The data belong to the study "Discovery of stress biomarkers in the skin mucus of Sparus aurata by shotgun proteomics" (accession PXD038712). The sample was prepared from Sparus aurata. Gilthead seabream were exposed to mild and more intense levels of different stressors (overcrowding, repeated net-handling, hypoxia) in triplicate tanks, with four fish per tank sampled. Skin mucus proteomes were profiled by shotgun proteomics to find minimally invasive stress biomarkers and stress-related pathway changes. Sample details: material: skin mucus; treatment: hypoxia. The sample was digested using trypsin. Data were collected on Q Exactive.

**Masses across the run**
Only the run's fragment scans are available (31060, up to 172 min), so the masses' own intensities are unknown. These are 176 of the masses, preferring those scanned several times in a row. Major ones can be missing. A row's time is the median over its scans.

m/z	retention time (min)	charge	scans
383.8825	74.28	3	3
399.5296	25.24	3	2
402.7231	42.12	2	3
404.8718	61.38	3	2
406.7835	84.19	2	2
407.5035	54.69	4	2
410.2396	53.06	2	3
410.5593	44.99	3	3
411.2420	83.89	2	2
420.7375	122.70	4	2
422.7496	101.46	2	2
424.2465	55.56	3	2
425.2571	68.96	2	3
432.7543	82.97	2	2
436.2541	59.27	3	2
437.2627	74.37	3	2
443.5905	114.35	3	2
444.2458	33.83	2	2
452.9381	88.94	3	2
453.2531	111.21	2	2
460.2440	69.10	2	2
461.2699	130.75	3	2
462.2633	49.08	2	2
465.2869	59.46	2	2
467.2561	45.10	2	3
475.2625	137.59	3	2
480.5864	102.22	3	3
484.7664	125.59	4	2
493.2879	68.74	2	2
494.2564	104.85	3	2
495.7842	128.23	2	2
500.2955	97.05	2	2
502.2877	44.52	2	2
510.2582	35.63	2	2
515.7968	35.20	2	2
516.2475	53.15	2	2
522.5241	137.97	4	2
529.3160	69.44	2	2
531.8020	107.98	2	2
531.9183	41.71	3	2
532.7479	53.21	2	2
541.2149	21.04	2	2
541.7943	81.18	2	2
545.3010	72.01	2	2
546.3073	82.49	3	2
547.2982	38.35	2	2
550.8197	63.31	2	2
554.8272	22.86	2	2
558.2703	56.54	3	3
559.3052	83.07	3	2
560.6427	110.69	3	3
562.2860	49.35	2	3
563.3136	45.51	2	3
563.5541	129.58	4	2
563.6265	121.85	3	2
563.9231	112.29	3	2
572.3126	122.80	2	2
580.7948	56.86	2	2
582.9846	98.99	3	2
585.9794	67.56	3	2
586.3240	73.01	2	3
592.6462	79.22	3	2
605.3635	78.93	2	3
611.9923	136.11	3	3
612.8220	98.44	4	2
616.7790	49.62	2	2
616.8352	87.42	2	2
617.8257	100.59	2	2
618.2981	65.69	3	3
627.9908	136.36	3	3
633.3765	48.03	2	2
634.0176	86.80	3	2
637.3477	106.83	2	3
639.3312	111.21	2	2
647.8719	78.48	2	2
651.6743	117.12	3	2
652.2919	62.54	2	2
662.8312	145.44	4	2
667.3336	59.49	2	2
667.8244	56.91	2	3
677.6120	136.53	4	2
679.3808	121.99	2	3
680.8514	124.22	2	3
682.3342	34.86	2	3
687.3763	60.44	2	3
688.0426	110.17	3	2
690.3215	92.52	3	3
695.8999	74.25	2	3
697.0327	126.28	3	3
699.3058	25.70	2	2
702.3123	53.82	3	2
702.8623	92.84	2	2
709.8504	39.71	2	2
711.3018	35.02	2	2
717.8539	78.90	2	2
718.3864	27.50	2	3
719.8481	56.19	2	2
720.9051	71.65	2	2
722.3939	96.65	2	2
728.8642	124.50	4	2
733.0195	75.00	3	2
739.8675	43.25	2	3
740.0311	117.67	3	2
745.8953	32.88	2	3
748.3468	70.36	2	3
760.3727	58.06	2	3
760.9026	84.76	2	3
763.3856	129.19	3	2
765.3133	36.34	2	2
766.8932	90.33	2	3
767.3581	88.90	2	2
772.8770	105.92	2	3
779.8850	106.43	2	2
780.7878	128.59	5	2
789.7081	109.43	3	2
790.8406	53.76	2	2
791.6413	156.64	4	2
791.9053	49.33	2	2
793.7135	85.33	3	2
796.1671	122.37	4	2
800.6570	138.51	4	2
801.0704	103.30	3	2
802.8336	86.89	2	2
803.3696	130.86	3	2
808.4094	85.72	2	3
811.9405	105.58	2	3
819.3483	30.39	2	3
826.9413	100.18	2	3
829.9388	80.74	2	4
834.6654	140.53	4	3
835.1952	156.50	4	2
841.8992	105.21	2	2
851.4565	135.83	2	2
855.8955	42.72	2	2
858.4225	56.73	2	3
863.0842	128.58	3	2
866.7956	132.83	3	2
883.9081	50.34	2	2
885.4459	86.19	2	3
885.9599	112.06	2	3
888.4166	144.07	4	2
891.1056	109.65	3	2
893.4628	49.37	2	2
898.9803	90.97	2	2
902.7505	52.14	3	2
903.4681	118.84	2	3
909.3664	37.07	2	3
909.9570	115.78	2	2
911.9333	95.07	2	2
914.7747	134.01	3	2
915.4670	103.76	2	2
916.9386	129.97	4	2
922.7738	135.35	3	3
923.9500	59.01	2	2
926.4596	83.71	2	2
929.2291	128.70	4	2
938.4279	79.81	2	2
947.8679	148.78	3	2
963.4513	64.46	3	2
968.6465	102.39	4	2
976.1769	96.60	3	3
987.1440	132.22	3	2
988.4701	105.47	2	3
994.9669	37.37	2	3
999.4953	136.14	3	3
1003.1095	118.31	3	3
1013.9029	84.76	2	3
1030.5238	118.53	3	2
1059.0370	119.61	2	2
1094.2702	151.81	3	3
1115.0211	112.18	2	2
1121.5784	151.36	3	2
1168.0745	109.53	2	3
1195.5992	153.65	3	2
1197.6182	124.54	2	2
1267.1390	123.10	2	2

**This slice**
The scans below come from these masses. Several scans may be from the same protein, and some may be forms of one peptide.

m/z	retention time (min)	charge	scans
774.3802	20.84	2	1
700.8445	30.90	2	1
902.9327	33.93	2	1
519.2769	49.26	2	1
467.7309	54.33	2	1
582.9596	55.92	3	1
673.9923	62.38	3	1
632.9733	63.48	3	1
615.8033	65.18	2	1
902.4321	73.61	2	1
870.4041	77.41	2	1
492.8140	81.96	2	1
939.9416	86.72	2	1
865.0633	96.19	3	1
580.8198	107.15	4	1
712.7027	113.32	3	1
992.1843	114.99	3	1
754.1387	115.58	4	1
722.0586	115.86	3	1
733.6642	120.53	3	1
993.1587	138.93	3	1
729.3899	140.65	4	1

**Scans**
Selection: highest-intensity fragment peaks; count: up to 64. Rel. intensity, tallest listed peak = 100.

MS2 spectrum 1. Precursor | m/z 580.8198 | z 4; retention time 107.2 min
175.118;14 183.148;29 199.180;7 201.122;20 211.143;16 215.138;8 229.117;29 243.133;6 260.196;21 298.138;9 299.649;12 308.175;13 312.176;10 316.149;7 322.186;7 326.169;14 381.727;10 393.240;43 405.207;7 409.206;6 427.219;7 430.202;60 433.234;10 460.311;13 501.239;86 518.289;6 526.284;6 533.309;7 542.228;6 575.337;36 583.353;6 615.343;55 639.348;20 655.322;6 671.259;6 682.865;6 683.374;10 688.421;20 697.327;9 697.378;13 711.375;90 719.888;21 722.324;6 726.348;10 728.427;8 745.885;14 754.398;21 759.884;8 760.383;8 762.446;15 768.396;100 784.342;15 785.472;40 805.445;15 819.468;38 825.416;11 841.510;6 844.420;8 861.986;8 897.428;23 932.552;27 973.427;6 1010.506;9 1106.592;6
Interpreted peaks: 260.20 y2 +LK | 460.31 y4 +TV | 575.34 y5 +D | 688.42 y6 +L | 785.47 y7 +P | 393.24 y7 2+ | 805.45 y15 2+ | 861.99 y16 2+ +L | 430.20 b4 | 501.24 b5 +A | 299.65 b6 2+ +P | 711.38 b7 +L | 533.31 b10 2+ +VVR | 639.35 b12 2+ +PD | 682.87 b13 2+ +S | 768.40 b15 2+ +GN | 697.38 y13-H2O 2+ | 759.88 b15-NH3 2+ | 183.15 internal PL-CO | 201.12 internal TV | 211.14 internal PL | 229.12 internal LD | 298.14 internal DTV-H2O | 316.15 internal DTV | 326.17 internal PLD | 427.22 internal PLDT | 526.28 internal PLDTV | 760.38 b15-NH3 2+ iso1
Top candidate: RSADAPLVVRPDSGNPLDTVLK 99%
From: Nicotinamide phosphoribosyltransferase (NAMPT, A0A671Z1X5)

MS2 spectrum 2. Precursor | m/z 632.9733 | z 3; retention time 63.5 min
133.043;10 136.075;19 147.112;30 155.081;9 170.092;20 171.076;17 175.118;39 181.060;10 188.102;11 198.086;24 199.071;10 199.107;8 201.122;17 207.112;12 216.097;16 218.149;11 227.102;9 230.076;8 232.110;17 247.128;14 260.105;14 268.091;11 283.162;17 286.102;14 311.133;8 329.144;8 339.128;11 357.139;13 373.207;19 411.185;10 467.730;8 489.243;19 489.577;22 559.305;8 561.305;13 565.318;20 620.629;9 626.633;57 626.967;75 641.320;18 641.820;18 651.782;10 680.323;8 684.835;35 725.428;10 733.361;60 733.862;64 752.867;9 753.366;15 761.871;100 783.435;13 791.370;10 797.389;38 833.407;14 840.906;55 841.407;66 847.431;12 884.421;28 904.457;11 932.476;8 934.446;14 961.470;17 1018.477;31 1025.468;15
Interpreted peaks: 175.12 y1 +R | 565.32 y4 +AYR | 283.16 y4 2+ | 561.31 y9 2+ | 641.32 y10 2+ +C(cam) | 684.84 y11 2+ +S | 733.36 y12 2+ +P | 761.87 y13 2+ +G | 797.39 y14 2+ +A | 840.91 y15 2+ +S | 884.42 y16 2+ +S | 216.10 b2 +QS | 791.37 y6-NH3 | 904.46 y7-NH3 | 752.87 y13-H2O 2+ | 198.09 b2-H2O | 199.07 b2-NH3 | 286.10 b3-NH3 | 357.14 b4-NH3 | 188.10 a2 | 626.63 p-H2O 3+ | 626.97 p-NH3 3+ | 155.08 internal GP | 201.12 internal SL | 133.04 imm. C(cam) | 136.08 imm. Y | 641.82 y10 2+ iso1 | 733.86 y12 2+ iso1 | 753.37 y13-H2O 2+ iso1 | 841.41 y15 2+ iso1
Top candidate: QSSAGPSC(cam)SLLQDAYRR via the M+1 peak 99%
From: Beta-hexosaminidase (HEXB, A0A671W3X0)

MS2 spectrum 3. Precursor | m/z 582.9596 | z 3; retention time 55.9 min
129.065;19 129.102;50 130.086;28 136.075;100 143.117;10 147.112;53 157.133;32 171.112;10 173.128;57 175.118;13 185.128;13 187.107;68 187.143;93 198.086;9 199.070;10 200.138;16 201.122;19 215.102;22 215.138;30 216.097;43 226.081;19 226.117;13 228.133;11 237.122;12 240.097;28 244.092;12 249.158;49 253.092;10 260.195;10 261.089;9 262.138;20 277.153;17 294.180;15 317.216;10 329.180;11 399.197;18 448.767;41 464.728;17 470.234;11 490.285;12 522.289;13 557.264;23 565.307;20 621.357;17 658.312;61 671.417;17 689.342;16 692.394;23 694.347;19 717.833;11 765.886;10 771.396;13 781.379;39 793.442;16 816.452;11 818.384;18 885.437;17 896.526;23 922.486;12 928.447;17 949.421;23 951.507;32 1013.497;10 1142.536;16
Interpreted peaks: 147.11 y1 +K | 262.14 y2 +D | 399.20 y3 +H | 470.23 y4 +A | 557.26 y5 +S | 658.31 y6 +T | 771.40 y7 +I | 885.44 y8 +N | 1013.50 y9 +Q | 1142.54 y10 +E | 277.15 b2 +IY | 129.10 y1-H2O | 130.09 y1-NH3 | 249.16 a2 | 329.18 internal TNI | 136.08 imm. Y
Top candidate: IYTNIEQNITSAHDK 99%
From: THO complex 7 (THOC7, A0A671UKD3)

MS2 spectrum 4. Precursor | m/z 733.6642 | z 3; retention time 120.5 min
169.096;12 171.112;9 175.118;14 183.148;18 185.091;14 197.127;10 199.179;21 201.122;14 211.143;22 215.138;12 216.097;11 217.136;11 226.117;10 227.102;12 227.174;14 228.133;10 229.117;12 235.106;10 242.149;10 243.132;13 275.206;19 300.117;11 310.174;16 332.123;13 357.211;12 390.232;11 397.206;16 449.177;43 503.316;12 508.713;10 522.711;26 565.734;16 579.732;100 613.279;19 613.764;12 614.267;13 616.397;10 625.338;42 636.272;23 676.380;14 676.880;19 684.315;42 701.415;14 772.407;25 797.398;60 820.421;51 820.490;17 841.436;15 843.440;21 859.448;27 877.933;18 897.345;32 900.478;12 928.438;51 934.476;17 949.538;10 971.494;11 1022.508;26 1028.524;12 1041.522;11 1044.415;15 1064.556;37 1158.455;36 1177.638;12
Interpreted peaks: 310.17 y2 +YK | 397.21 y3 +S | 613.28 y5 +TD | 684.32 y6 +A | 797.40 y7 +L | 928.44 y8 +M | 1041.52 y9 +I | 897.35 b7 | 449.18 b7 2+ | 1044.42 b8 +F | 522.71 b8 2+ | 1158.46 b9 +N | 579.73 b9 2+ | 636.27 b10 2+ +I
Top candidate: (ac)-MEHRDADFNIMLATDSYK 99%
From: Nicotinamide phosphoribosyltransferase (NAMPT, A0A671Z1X5)

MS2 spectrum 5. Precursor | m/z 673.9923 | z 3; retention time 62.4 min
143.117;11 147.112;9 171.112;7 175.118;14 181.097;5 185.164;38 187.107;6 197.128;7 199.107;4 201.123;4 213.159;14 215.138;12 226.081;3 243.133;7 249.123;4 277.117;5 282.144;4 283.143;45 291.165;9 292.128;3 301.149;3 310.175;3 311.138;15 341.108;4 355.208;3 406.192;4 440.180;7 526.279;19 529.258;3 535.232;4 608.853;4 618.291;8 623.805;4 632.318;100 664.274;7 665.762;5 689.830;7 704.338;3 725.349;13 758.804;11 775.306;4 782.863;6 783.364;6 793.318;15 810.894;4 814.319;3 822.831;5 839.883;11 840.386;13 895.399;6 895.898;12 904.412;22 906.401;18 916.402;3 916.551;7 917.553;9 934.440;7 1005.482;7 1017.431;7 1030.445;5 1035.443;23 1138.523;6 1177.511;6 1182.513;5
Interpreted peaks: 175.12 y1 +R | 526.28 y8 2+ | 632.32 y10 2+ +PD | 689.83 y11 2+ +D | 725.35 y12 2+ +A | 782.86 y13 2+ +D | 839.88 y14 2+ +N | 904.41 y15 2+ +E | 213.16 b2 +LV | 623.81 y10-NH3 2+ | 895.40 y15-H2O 2+ | 895.90 y15-NH3 2+ | 185.16 a2 | 201.12 internal TV | 783.36 y13 2+ iso1 | 840.39 y14 2+ iso1
Top candidate: LVENDADPDTVREVYER 99%
From: Crooked neck-like protein 1 (CRNKL1, A0A671WB38)
Further peaks fit a co-eluting peptide: YFEIEEEDGSK, 2+, precursor 673.29. Ions: 147.11 y1 | 291.17 y3 | 311.14 b2 | 406.19 y4 | 440.18 b3 | 535.23 y5 | 664.27 y6 | 793.32 y7 | 906.40 y8 | 1035.44 y9 | 1182.51 y10

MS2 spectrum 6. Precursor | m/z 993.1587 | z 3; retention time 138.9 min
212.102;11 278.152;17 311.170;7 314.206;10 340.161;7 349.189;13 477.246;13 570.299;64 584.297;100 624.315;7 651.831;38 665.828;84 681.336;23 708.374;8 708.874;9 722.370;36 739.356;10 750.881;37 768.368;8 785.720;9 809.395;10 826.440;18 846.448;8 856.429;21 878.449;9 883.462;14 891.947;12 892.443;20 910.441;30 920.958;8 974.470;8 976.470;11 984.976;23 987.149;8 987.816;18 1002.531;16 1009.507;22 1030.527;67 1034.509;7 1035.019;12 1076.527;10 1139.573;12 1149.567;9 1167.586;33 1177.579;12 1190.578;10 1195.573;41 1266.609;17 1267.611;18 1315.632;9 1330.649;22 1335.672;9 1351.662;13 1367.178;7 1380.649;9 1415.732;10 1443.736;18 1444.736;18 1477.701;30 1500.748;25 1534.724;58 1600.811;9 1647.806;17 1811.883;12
Interpreted peaks: 278.15 y2 +MK | 349.19 y3 +A | 477.25 y5 +GA | 624.32 y6 +F | 681.34 y7 +G | 809.40 y8 +Q | 910.44 y9 +T | 1009.51 y10 +V | 1195.57 y12 +GE | 1266.61 y13 +A | 1380.65 y14 +N | 1477.70 y15 +P | 739.36 y15 2+ | 1534.72 y16 +G | 1647.81 y17 +L | 974.47 y19 2+ +HY | 826.44 b7 | 883.46 b8 +G | 1030.53 b9 +F | 1167.59 b10 +H | 584.30 b10 2+ | 1330.65 b11 +Y | 665.83 b11 2+ | 1443.74 b12 +L | 722.37 b12 2+ | 1500.75 b13 +G | 750.88 b13 2+ | 856.43 b15 2+ +PN | 891.95 b16 2+ +A | 984.98 b18 2+ +GE | 1034.51 b19 2+ +V | 1177.58 b22 2+ +TQG | 1149.57 b10-H2O | 976.47 b18-NH3 2+ | 1002.53 a9 | 1415.73 a12 | 987.15 p-H2O 3+ | 212.10 internal PN | 340.16 internal GPNA | 892.44 b16 2+ iso1 | 1035.02 b19 2+ iso1 | 1267.61 y13 iso1 | 1444.74 b12 iso1
Top candidate: LDNDRVIGFHYLGPNAGEVTQGFGAAMK 99%
From: thioredoxin-disulfide reductase (NADPH) (TXNRD3, A0A671V0E3)

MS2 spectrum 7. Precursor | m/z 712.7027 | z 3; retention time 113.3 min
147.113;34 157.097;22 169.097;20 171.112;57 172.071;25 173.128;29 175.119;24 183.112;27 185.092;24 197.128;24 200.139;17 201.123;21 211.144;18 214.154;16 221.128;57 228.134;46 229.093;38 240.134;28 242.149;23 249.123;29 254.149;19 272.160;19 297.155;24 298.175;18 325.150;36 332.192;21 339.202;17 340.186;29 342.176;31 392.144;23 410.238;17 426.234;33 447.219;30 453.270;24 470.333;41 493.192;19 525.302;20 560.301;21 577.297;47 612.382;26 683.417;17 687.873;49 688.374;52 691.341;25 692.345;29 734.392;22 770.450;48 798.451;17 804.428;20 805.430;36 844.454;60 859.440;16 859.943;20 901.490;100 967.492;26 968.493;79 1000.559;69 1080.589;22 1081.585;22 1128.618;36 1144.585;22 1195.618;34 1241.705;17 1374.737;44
Interpreted peaks: 147.11 y1 +K | 577.30 y5 | 844.45 y8 +PGI | 1374.74 y13 | 687.87 y13 2+ | 859.44 y16 2+ +EDV | 171.11 b2 +AV | 272.16 b3 +T | 254.15 b3-H2O | 688.37 y13 2+ iso1 | 859.94 y16 2+ iso1
Top candidate: AVTFEDVPAAYKPGIPFEGK 90%
From: Alpha-2-macroglobulin-like (LOC115569121, A0A671ULM8)

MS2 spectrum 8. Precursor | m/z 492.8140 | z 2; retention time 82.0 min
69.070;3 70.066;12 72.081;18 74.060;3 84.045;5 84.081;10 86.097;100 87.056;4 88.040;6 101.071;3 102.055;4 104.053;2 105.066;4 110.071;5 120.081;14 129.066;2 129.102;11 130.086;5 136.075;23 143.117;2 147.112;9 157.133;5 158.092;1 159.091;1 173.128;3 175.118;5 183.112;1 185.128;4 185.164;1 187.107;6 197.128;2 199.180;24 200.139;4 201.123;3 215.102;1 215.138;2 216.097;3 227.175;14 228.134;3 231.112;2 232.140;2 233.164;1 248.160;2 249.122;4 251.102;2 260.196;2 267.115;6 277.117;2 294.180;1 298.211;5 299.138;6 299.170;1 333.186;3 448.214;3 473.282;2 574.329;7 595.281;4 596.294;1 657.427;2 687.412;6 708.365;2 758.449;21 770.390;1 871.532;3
Interpreted peaks: 175.12 y1 +R | 232.14 y2 +G | 473.28 y4 +QI | 574.33 y5 +T | 687.41 y6 +L | 758.45 y7 +A | 871.53 y8 +L | 227.18 b2 +IL | 298.21 b3 +A | 158.09 y1-NH3 | 199.18 a2 | 157.13 internal LA-CO | 185.13 internal LA | 197.13 internal LT-H2O | 215.14 internal LT | 299.17 internal QIG | 74.06 imm. T | 84.05 imm. Q-NH3 | 86.10 imm. L/I | 101.07 imm. Q
Top candidate: ILALTQIGR 99%
From: 26S proteasome non-ATPase regulatory subunit 5 (PSMD5, A0A671W8D0)

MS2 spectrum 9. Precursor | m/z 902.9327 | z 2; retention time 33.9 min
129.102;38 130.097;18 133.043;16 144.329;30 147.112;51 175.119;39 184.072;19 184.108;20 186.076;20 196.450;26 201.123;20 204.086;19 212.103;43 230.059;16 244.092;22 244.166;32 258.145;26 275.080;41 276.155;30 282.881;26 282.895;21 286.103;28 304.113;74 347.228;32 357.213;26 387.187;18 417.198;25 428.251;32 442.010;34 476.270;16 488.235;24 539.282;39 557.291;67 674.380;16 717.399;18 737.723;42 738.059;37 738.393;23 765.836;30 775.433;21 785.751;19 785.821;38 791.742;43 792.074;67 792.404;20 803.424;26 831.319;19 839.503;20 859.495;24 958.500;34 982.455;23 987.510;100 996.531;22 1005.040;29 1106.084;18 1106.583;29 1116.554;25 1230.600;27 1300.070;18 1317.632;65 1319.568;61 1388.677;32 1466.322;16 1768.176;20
Interpreted peaks: 147.11 y1 +K | 276.16 y2 +E | 674.38 y5 +IRE | 775.43 y6 +T | 987.51 y8 +PD | 1116.55 y9 +E | 1230.60 y10 +N | 1317.63 y11 +S | 1388.68 y12 +A | 304.11 b3 +STD | 417.20 b4 +L | 488.24 b5 +A | 129.10 y1-H2O | 258.15 y2-H2O | 387.19 y3-H2O | 286.10 b3-H2O
Top candidate: STDLASNEPDTIREEK 99%
From: Deoxynucleotidyltransferase, terminal, interacting protein 2 (dnttip2, A0A671VJ26)

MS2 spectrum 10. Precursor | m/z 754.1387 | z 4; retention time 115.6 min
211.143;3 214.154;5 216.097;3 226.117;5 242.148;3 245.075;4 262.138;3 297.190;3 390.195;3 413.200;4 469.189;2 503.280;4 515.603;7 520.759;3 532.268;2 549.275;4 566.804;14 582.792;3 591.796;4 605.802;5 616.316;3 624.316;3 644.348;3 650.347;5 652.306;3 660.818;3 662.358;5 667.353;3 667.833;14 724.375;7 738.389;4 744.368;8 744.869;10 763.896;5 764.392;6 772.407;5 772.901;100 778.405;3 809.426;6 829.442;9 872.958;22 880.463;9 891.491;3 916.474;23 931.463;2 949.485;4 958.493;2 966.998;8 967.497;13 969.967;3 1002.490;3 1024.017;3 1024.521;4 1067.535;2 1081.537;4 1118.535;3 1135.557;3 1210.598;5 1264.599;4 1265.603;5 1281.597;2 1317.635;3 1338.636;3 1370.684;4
Interpreted peaks: 566.80 y10 2+ | 624.32 y11 2+ +D | 667.83 y12 2+ +S | 724.38 y13 2+ +I | 772.90 y14 2+ +P | 515.60 y14 3+ | 829.44 y15 2+ +L | 872.96 y16 2+ +S | 916.47 y17 2+ +S | 967.00 y18 2+ +T | 1024.02 y19 2+ +N | 1067.54 y20 2+ +S | 549.28 b6 | 662.36 b7 +I | 809.43 b8 +F | 880.46 b9 +A | 967.50 b10 +S | 1081.54 b11 +N | 591.80 b12 2+ +T | 931.46 y8-NH3 | 1002.49 y9-NH3 | 1317.64 y12-NH3 | 763.90 y14-H2O 2+ | 764.39 y14-NH3 2+ | 958.49 y18-NH3 2+ | 644.35 b7-H2O | 949.49 b10-H2O | 532.27 b11-H2O 2+ | 582.79 b12-H2O 2+ | 1338.64 b14-H2O | 1024.52 b21-H2O 2+ | 211.14 internal LP | 216.10 internal NT | 413.20 internal PISD | 667.35 internal PAHTIF
Top candidate: AAPAHTIFASNTSSLPISDIASSTNRLDR 99%
From: 3-hydroxyacyl-CoA dehydrogenase (HADH, A0A671WSK9)

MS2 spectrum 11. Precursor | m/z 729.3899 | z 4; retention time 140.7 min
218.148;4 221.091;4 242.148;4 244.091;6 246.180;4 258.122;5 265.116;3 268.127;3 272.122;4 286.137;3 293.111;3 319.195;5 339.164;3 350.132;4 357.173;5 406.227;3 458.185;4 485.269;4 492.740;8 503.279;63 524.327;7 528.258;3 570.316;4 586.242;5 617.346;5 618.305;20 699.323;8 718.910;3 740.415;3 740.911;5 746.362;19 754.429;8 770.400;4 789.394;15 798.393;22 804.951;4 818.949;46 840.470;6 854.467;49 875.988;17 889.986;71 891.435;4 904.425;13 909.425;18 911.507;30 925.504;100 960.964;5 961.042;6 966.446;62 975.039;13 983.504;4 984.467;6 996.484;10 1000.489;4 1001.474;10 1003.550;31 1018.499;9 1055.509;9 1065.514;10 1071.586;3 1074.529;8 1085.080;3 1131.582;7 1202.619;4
Interpreted peaks: no assignments
Top candidate: no confident match

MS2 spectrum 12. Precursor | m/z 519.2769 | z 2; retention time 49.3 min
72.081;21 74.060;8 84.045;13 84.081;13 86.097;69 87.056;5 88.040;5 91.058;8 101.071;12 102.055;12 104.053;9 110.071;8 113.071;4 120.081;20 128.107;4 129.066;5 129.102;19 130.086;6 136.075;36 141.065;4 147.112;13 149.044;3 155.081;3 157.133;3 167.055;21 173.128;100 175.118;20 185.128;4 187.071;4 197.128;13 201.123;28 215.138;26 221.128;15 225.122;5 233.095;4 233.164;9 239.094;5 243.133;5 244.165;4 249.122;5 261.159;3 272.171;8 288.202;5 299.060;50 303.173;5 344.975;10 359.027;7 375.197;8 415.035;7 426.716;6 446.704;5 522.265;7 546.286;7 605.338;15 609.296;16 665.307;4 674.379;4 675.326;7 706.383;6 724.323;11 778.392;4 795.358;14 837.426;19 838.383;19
Interpreted peaks: 175.12 y1 +R | 605.34 y5 | 303.17 y5 2+ | 706.38 y6 +T | 837.43 y7 +M | 201.12 b2 +TV | 74.06 a1 | 173.13 a2 | 72.08 imm. V | 104.05 imm. M | 136.08 imm. Y
Top candidate: TVMTPYAVR 98%
From: Extracellular matrix protein 1b (LOC115567919, A0A671X3S3)
Further peaks fit a co-eluting peptide: ELADSFAER, 2+, precursor 519.25. Ions: 243.13 b2 | 375.20 y3 | 522.27 y4 | 609.30 y5 | 724.32 y6 | 795.36 y7

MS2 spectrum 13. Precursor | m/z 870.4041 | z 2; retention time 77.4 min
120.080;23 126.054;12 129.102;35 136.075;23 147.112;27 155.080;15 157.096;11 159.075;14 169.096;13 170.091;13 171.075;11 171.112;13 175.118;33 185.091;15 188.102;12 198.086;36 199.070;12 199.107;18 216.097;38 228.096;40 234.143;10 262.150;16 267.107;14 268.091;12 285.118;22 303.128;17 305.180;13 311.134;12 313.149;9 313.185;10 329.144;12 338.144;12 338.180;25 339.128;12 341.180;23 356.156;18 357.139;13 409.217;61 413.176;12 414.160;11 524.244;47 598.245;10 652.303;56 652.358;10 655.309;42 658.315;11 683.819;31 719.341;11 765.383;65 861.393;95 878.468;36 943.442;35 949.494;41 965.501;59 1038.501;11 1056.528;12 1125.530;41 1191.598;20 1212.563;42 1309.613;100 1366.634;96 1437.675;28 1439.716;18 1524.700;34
Interpreted peaks: 175.12 y1 +R | 338.18 y2 +Y | 409.22 y3 +A | 524.24 y4 +D | 652.30 y5 +Q | 765.38 y6 +L | 878.47 y7 +L | 965.50 y8 +S | 1125.53 y9 +C(cam) | 1212.56 y10 +S | 1309.61 y11 +P | 655.31 y11 2+ | 1366.63 y12 +G | 683.82 y12 2+ | 1437.68 y13 +A | 719.34 y13 2+ | 1524.70 y14 +S | 216.10 b2 +QS | 303.13 b3 +S | 198.09 b2-H2O | 199.07 b2-NH3 | 285.12 b3-H2O | 356.16 b4-H2O | 357.14 b4-NH3 | 413.18 b5-H2O | 414.16 b5-NH3 | 598.25 b7-NH3 | 188.10 a2 | 861.39 p-H2O 2+ | 155.08 internal GP | 157.10 internal PS-CO | 159.08 internal SA | 185.09 internal PS | 313.15 internal SAGP | 658.32 internal PSC(cam)SLL | 136.08 imm. Y
Top candidate: QSSAGPSC(cam)SLLQDAYR 99%
From: Beta-hexosaminidase (HEXB, A0A671W3X0)

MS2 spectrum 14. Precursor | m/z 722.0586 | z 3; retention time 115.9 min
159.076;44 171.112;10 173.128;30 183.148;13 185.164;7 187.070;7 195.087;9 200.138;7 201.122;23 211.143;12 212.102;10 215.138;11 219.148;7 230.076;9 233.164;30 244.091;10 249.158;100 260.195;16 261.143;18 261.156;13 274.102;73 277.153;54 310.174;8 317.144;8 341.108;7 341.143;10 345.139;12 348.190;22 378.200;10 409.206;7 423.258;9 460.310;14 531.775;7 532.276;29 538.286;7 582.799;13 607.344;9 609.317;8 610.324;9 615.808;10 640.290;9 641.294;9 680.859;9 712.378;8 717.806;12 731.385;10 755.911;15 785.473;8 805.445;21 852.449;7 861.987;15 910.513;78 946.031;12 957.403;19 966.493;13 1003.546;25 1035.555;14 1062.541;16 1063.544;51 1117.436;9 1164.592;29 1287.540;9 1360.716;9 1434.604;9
Against scan 1, the neutral mass is about 156.10 Da lighter. Recurring here: scan 1's y2, y4, y7, y15 2+ and y16 2+. Shifted by that mass: that scan's b4 to 274.10 (b3 here), b5 to 345.14 (b4 here).
Interpreted peaks: 260.20 y2 +LK | 460.31 y4 +TV | 785.47 y7 +PLD | 755.91 y14 2+ | 805.45 y15 2+ +V | 861.99 y16 2+ +L | 910.51 y17 2+ +P | 946.03 y18 2+ +A | 1003.55 y19 2+ +D | 159.08 b2 +SA | 274.10 b3 +D | 345.14 b4 +A | 317.14 a4
Top candidate: SADAPLVVRPDSGNPLDTVLK 90%
From: Nicotinamide phosphoribosyltransferase (NAMPT, A0A671Z1X5)
Further peaks fit a co-eluting peptide: FIQDNIFGIC(cam)PHMTDDNK, 3+, precursor 722.33. Ions: 261.16 b2 | 957.40 y8 | 1117.44 y9 | 1287.54 y11 | 1434.60 y12

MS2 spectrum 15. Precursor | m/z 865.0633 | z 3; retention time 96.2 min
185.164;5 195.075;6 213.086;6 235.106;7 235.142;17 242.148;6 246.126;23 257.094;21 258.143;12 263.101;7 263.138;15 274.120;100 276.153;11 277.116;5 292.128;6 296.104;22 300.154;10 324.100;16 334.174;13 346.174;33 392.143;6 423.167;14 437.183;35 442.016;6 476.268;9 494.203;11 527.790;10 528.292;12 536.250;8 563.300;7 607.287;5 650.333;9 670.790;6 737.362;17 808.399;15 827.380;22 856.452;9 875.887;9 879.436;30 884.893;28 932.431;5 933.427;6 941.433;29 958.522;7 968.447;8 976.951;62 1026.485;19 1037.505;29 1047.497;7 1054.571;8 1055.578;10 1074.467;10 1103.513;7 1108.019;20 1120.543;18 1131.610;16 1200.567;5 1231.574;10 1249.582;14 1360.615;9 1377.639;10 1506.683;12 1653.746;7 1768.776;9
Interpreted peaks: no assignments
Top candidate: unknown

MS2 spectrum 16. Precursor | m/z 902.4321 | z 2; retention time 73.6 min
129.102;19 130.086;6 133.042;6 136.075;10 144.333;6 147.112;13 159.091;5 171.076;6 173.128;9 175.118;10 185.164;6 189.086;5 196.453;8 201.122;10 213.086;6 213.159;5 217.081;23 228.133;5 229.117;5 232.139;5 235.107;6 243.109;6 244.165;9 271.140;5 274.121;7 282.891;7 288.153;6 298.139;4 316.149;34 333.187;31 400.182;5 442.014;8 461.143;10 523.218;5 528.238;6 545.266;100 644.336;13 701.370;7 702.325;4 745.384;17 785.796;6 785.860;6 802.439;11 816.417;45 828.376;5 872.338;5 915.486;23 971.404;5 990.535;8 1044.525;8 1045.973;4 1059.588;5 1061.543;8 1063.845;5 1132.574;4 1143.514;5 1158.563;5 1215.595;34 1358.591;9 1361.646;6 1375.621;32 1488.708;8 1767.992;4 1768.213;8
Interpreted peaks: 175.12 y1 +R | 232.14 y2 +G | 333.19 y3 +T | 545.27 y5 +PD | 644.34 y6 +V | 745.38 y7 +T | 816.42 y8 +A | 915.49 y9 +V | 1044.53 y10 +E | 1158.56 y11 +N | 1215.60 y12 +G | 1375.62 y13 +C(cam) | 1488.71 y14 +L | 217.08 b2 +TD | 316.15 b3 +V | 528.24 y5-NH3 | 1358.59 y13-NH3 | 298.14 b3-H2O | 872.34 b8-NH3 | 971.40 b9-NH3 | 189.09 a2 | 288.15 a3 | 173.13 internal TV-CO | 185.16 internal VL-CO | 201.12 internal TV | 213.09 internal PD | 213.16 internal VL | 229.12 internal EV | 274.12 internal LC(cam) | 400.18 internal GNEV | 461.14 internal C(cam)GNE | 133.04 imm. C(cam)
Top candidate: TDVLC(cam)GNEVATVPDTGR 99%
From: Alpha-2-macroglobulin-like (LOC115569121, A0A671ULM8)

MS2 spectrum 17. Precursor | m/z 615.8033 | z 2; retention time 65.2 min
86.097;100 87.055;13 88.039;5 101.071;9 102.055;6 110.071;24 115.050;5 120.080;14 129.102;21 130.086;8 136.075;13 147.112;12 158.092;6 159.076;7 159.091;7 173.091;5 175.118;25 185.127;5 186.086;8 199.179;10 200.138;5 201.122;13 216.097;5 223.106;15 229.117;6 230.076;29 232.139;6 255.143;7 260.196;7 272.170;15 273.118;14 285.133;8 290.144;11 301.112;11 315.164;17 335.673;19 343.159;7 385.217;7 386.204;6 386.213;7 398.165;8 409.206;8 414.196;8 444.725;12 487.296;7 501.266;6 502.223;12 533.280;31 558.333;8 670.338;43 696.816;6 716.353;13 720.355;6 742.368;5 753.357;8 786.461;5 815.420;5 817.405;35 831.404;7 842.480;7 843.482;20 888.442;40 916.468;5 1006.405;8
Interpreted peaks: 175.12 y1 +R | 272.17 y2 +P | 386.21 y3 +N | 533.28 y4 +F | 670.34 y5 +H | 335.67 y5 2+ | 817.41 y6 +F | 409.21 y6 2+ | 888.44 y7 +A | 444.73 y7 2+ | 501.27 y8 2+ +I | 115.05 b2 +GG | 230.08 b3 +D | 343.16 b4 +I | 414.20 b5 +A | 158.09 y1-NH3 | 255.14 y2-NH3 | 87.06 a2 | 315.16 a4 | 185.13 internal IA | 201.12 internal DI-CO | 229.12 internal DI | 285.13 internal FH | 86.10 imm. L/I | 88.04 imm. D | 110.07 imm. H | 120.08 imm. F
Top candidate: GGDIAFHFNPR 99%
From: a variant or close relative of Galectin (LOC115597236, A0A671TPT3)
Further peaks fit a co-eluting peptide: TGNLGNIVQVGR, 2+, precursor 614.34. Ions: 159.08 b2 | 232.14 y2 | 273.12 b3 | 386.20 b4 | 558.33 y5 | 842.48 y8

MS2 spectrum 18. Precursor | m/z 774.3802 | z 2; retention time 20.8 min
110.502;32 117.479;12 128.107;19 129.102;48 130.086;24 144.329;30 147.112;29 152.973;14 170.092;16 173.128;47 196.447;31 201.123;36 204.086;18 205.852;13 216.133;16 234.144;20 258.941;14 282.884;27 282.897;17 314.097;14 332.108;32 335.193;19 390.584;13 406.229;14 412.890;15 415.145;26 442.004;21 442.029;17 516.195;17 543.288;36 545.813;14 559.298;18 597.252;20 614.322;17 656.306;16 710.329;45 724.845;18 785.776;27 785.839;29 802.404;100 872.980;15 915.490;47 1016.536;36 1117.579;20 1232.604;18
Interpreted peaks: 147.11 y1 +K | 234.14 y2 +S | 335.19 y3 +T | 406.23 y4 +A | 543.29 y5 +H | 614.32 y6 +A | 802.40 y8 +ST | 915.49 y9 +I | 1016.54 y10 +T | 1117.58 y11 +T | 559.30 y11 2+ | 1232.60 y12 +D | 724.85 y14 2+ +TD | 201.12 b2 +VT | 129.10 y1-H2O | 130.09 y1-NH3 | 216.13 y2-H2O | 173.13 a2 | 314.10 internal TDD-H2O | 332.11 internal TDD
Top candidate: VTDDTTISTAHATSK 99%
From: Disks large homolog 1 (LOC115590749, A0A671YPS3)

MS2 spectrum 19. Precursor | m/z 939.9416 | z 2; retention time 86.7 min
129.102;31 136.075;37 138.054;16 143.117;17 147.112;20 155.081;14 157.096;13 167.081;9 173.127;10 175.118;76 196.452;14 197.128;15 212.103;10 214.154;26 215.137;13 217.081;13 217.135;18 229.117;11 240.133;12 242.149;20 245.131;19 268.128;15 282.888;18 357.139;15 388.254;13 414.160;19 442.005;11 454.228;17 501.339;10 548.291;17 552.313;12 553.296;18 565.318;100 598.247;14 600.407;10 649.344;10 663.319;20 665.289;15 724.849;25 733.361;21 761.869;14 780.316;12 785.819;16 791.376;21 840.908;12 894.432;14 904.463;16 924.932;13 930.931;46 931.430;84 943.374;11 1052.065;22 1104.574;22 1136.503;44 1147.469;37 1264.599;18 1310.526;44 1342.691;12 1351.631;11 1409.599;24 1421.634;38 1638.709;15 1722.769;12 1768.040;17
Interpreted peaks: 175.12 y1 +R | 565.32 y4 +AYR | 733.36 y12 2+ | 761.87 y13 2+ +G | 840.91 y15 2+ +SA | 357.14 b4 | 414.16 b5 +G | 598.25 b7 +PS | 548.29 y4-NH3 | 663.32 y5-NH3 | 791.38 y6-NH3 | 904.46 y7-NH3 | 1104.57 y9-NH3 | 1264.60 y10-NH3 | 1351.63 y11-NH3 | 724.85 y12-NH3 2+ | 930.93 p-H2O 2+ | 931.43 p-NH3 2+ | 155.08 internal GP | 136.08 imm. Y
Top candidate: (pyro)-QSSAGPSC(cam)SLLQDAYRR 90%
From: Beta-hexosaminidase (HEXB, A0A671W3X0)
Further peaks fit a co-eluting peptide: QITQVYGFYDEC(cam)QTK, 2+, precursor 940.43. Ions: 147.11 y1 | 242.15 b2 | 665.29 y5 | 780.32 y6 | 943.37 y7 | 1147.47 y9 | 1310.53 y10 | 1409.60 y11 | 1638.71 y13

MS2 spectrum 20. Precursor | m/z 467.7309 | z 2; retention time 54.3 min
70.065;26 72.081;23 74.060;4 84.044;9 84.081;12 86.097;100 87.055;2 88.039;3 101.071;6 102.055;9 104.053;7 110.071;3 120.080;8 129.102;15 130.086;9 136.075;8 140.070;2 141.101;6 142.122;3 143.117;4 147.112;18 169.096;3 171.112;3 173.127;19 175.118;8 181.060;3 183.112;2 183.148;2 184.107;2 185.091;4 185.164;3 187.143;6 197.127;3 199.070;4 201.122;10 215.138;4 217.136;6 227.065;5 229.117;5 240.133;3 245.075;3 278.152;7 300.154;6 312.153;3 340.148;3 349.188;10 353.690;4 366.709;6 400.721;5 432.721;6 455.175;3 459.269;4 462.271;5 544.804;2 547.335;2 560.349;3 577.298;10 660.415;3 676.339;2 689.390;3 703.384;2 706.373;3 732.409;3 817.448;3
Interpreted peaks: 147.11 y1 +K | 278.15 y2 +M | 349.19 y3 +A | 462.27 y4 +I | 577.30 y5 +D | 245.08 b2 +ED | 129.10 y1-H2O | 130.09 y1-NH3 | 227.07 b2-H2O | 340.15 b3-H2O | 455.18 b4-H2O | 102.06 a1 | 300.15 internal DIA | 84.04 imm. E-H2O | 84.08 imm. K-NH3 | 86.10 imm. L/I | 88.04 imm. D | 104.05 imm. M
Top candidate: EDIDIAMK 99%
From: 3-hydroxyacyl-CoA dehydrogenase (HADH, A0A671WSK9)

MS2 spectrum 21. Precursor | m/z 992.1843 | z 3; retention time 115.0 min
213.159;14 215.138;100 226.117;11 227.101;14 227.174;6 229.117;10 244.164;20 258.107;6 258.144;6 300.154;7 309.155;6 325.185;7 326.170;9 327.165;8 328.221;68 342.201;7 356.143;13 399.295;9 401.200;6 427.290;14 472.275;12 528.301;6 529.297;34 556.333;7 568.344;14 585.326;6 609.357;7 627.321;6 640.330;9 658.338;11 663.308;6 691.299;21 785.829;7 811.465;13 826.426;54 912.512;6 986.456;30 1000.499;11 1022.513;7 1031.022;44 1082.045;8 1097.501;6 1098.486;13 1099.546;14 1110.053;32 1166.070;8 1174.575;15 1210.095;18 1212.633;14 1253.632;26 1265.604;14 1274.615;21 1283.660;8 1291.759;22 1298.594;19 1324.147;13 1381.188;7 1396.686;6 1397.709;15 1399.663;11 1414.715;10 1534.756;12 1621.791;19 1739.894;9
Interpreted peaks: 472.28 y4 | 529.30 y5 +G | 658.34 y6 +E | 826.43 y8 +PA | 986.46 y9 +C(cam) | 1099.55 y10 +L | 1212.63 y11 +L | 1283.66 y12 +A | 1397.71 y13 +N | 1534.76 y14 +H | 1621.79 y15 +S | 1031.02 y19 2+ | 1110.05 y21 2+ +GT | 1174.58 y22 2+ +E | 1210.10 y23 2+ +A | 1274.62 y24 2+ +E | 1324.15 y25 2+ +V | 215.14 b2 +TL | 328.22 b3 +L | 427.29 b4 +V | 556.33 b5 +E | 1414.72 b27 2+ | 258.14 y2-H2O | 640.33 y6-H2O | 1022.51 y19-NH3 2+ | 1166.07 y22-NH3 2+ | 1265.60 y24-H2O 2+ | 609.36 b6-H2O | 399.30 a4 | 213.16 internal LV | 226.12 internal PQ | 227.17 internal LL | 229.12 internal VE | 258.11 internal AEG | 300.15 internal VEA | 309.16 internal TPQ-H2O | 326.17 internal PVE | 327.17 internal TPQ | 342.20 internal LVE
Top candidate: TLLVEAEGTPQTISHNALLC(cam)PAEGPVEK 90%
From: Alpha-2-macroglobulin-like (LOC115569121, A0A671ULM8)

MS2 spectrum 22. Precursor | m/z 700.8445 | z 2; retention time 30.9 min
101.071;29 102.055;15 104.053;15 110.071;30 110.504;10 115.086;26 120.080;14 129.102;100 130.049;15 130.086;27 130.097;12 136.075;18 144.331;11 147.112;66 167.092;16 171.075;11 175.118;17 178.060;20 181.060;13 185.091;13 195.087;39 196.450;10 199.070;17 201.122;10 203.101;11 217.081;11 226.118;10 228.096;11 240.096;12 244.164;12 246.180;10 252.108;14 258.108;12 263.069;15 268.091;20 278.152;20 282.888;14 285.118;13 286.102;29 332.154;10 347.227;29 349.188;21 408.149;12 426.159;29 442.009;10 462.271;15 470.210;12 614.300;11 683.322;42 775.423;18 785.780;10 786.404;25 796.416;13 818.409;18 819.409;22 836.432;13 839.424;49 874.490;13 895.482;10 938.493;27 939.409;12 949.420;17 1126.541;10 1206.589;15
Relative to scan 20, this peptide measures about 466.23 Da heavier. Shared peaks include scan 20's y1, y2, y3 and y4.
Interpreted peaks: 147.11 y1 +K | 278.15 y2 +M | 349.19 y3 +A | 462.27 y4 +I | 1206.59 y11 | 195.09 b2 +GH | 252.11 b3 +G | 939.41 b9 | 470.21 b9 2+ | 129.10 y1-H2O | 130.09 y1-NH3 | 167.09 a2 | 102.06 imm. E | 104.05 imm. M | 110.07 imm. H
Top candidate: GHGSKEDIDIAMK 99%
From: 3-hydroxyacyl-CoA dehydrogenase (HADH, A0A671WSK9)

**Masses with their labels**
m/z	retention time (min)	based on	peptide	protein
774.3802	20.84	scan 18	VTDDTTISTAHATSK	Disks large homolog 1 (A0A671YPS3)
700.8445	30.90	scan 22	GHGSKEDIDIAMK	HADH
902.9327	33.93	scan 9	STDLASNEPDTIREEK	dnttip2
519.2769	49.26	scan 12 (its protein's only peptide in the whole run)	TVMTPYAVR	Extracellular matrix protein 1b (A0A671X3S3) (rests on one peptide)
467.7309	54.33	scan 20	EDIDIAMK	HADH
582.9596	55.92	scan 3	IYTNIEQNITSAHDK	THOC7
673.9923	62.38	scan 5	LVENDADPDTVREVYER	CRNKL1
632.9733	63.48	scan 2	QSSAGPSC(cam)SLLQDAYRR via the M+1 peak	HEXB
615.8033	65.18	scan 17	GGDIAFHFNPR	a variant or close relative of Galectin (A0A671TPT3)
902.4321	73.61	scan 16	TDVLC(cam)GNEVATVPDTGR	Alpha-2-macroglobulin-like (A0A671ULM8)
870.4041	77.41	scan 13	QSSAGPSC(cam)SLLQDAYR	HEXB
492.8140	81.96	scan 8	ILALTQIGR	PSMD5
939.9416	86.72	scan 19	(pyro)-QSSAGPSC(cam)SLLQDAYRR	HEXB
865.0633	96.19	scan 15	no label	-
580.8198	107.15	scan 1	RSADAPLVVRPDSGNPLDTVLK	NAMPT
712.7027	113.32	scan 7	AVTFEDVPAAYKPGIPFEGK	Alpha-2-macroglobulin-like (A0A671ULM8)
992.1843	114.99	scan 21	TLLVEAEGTPQTISHNALLC(cam)PAEGPVEK	Alpha-2-macroglobulin-like (A0A671ULM8)
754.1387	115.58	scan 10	AAPAHTIFASNTSSLPISDIASSTNRLDR	HADH
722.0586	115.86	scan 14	SADAPLVVRPDSGNPLDTVLK	NAMPT
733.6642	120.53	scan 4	(ac)-MEHRDADFNIMLATDSYK	NAMPT
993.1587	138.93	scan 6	LDNDRVIGFHYLGPNAGEVTQGFGAAMK	TXNRD3
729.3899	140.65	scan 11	no label	-

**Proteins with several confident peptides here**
- Scans 1, 4 and 14: 3 peptides of Nicotinamide phosphoribosyltransferase (NAMPT, A0A671Z1X5). These scans cover residues 1-18 and 301-322 of its 486 residues.
- Scans 2, 13 and 19: 2 peptides of Beta-hexosaminidase (HEXB, A0A671W3X0). These scans cover residues 77-93 of its 556 residues.
- Scans 7, 16 and 21: 3 peptides of Alpha-2-macroglobulin-like (LOC115569121, A0A671ULM8). These scans cover residues 346-365, 903-919 and 926-953 of its 1481 residues.
- Scans 10, 20 and 22: 3 peptides of 3-hydroxyacyl-CoA dehydrogenase (HADH, A0A671WSK9). These scans cover residues 132-160 and 232-244 of its 313 residues.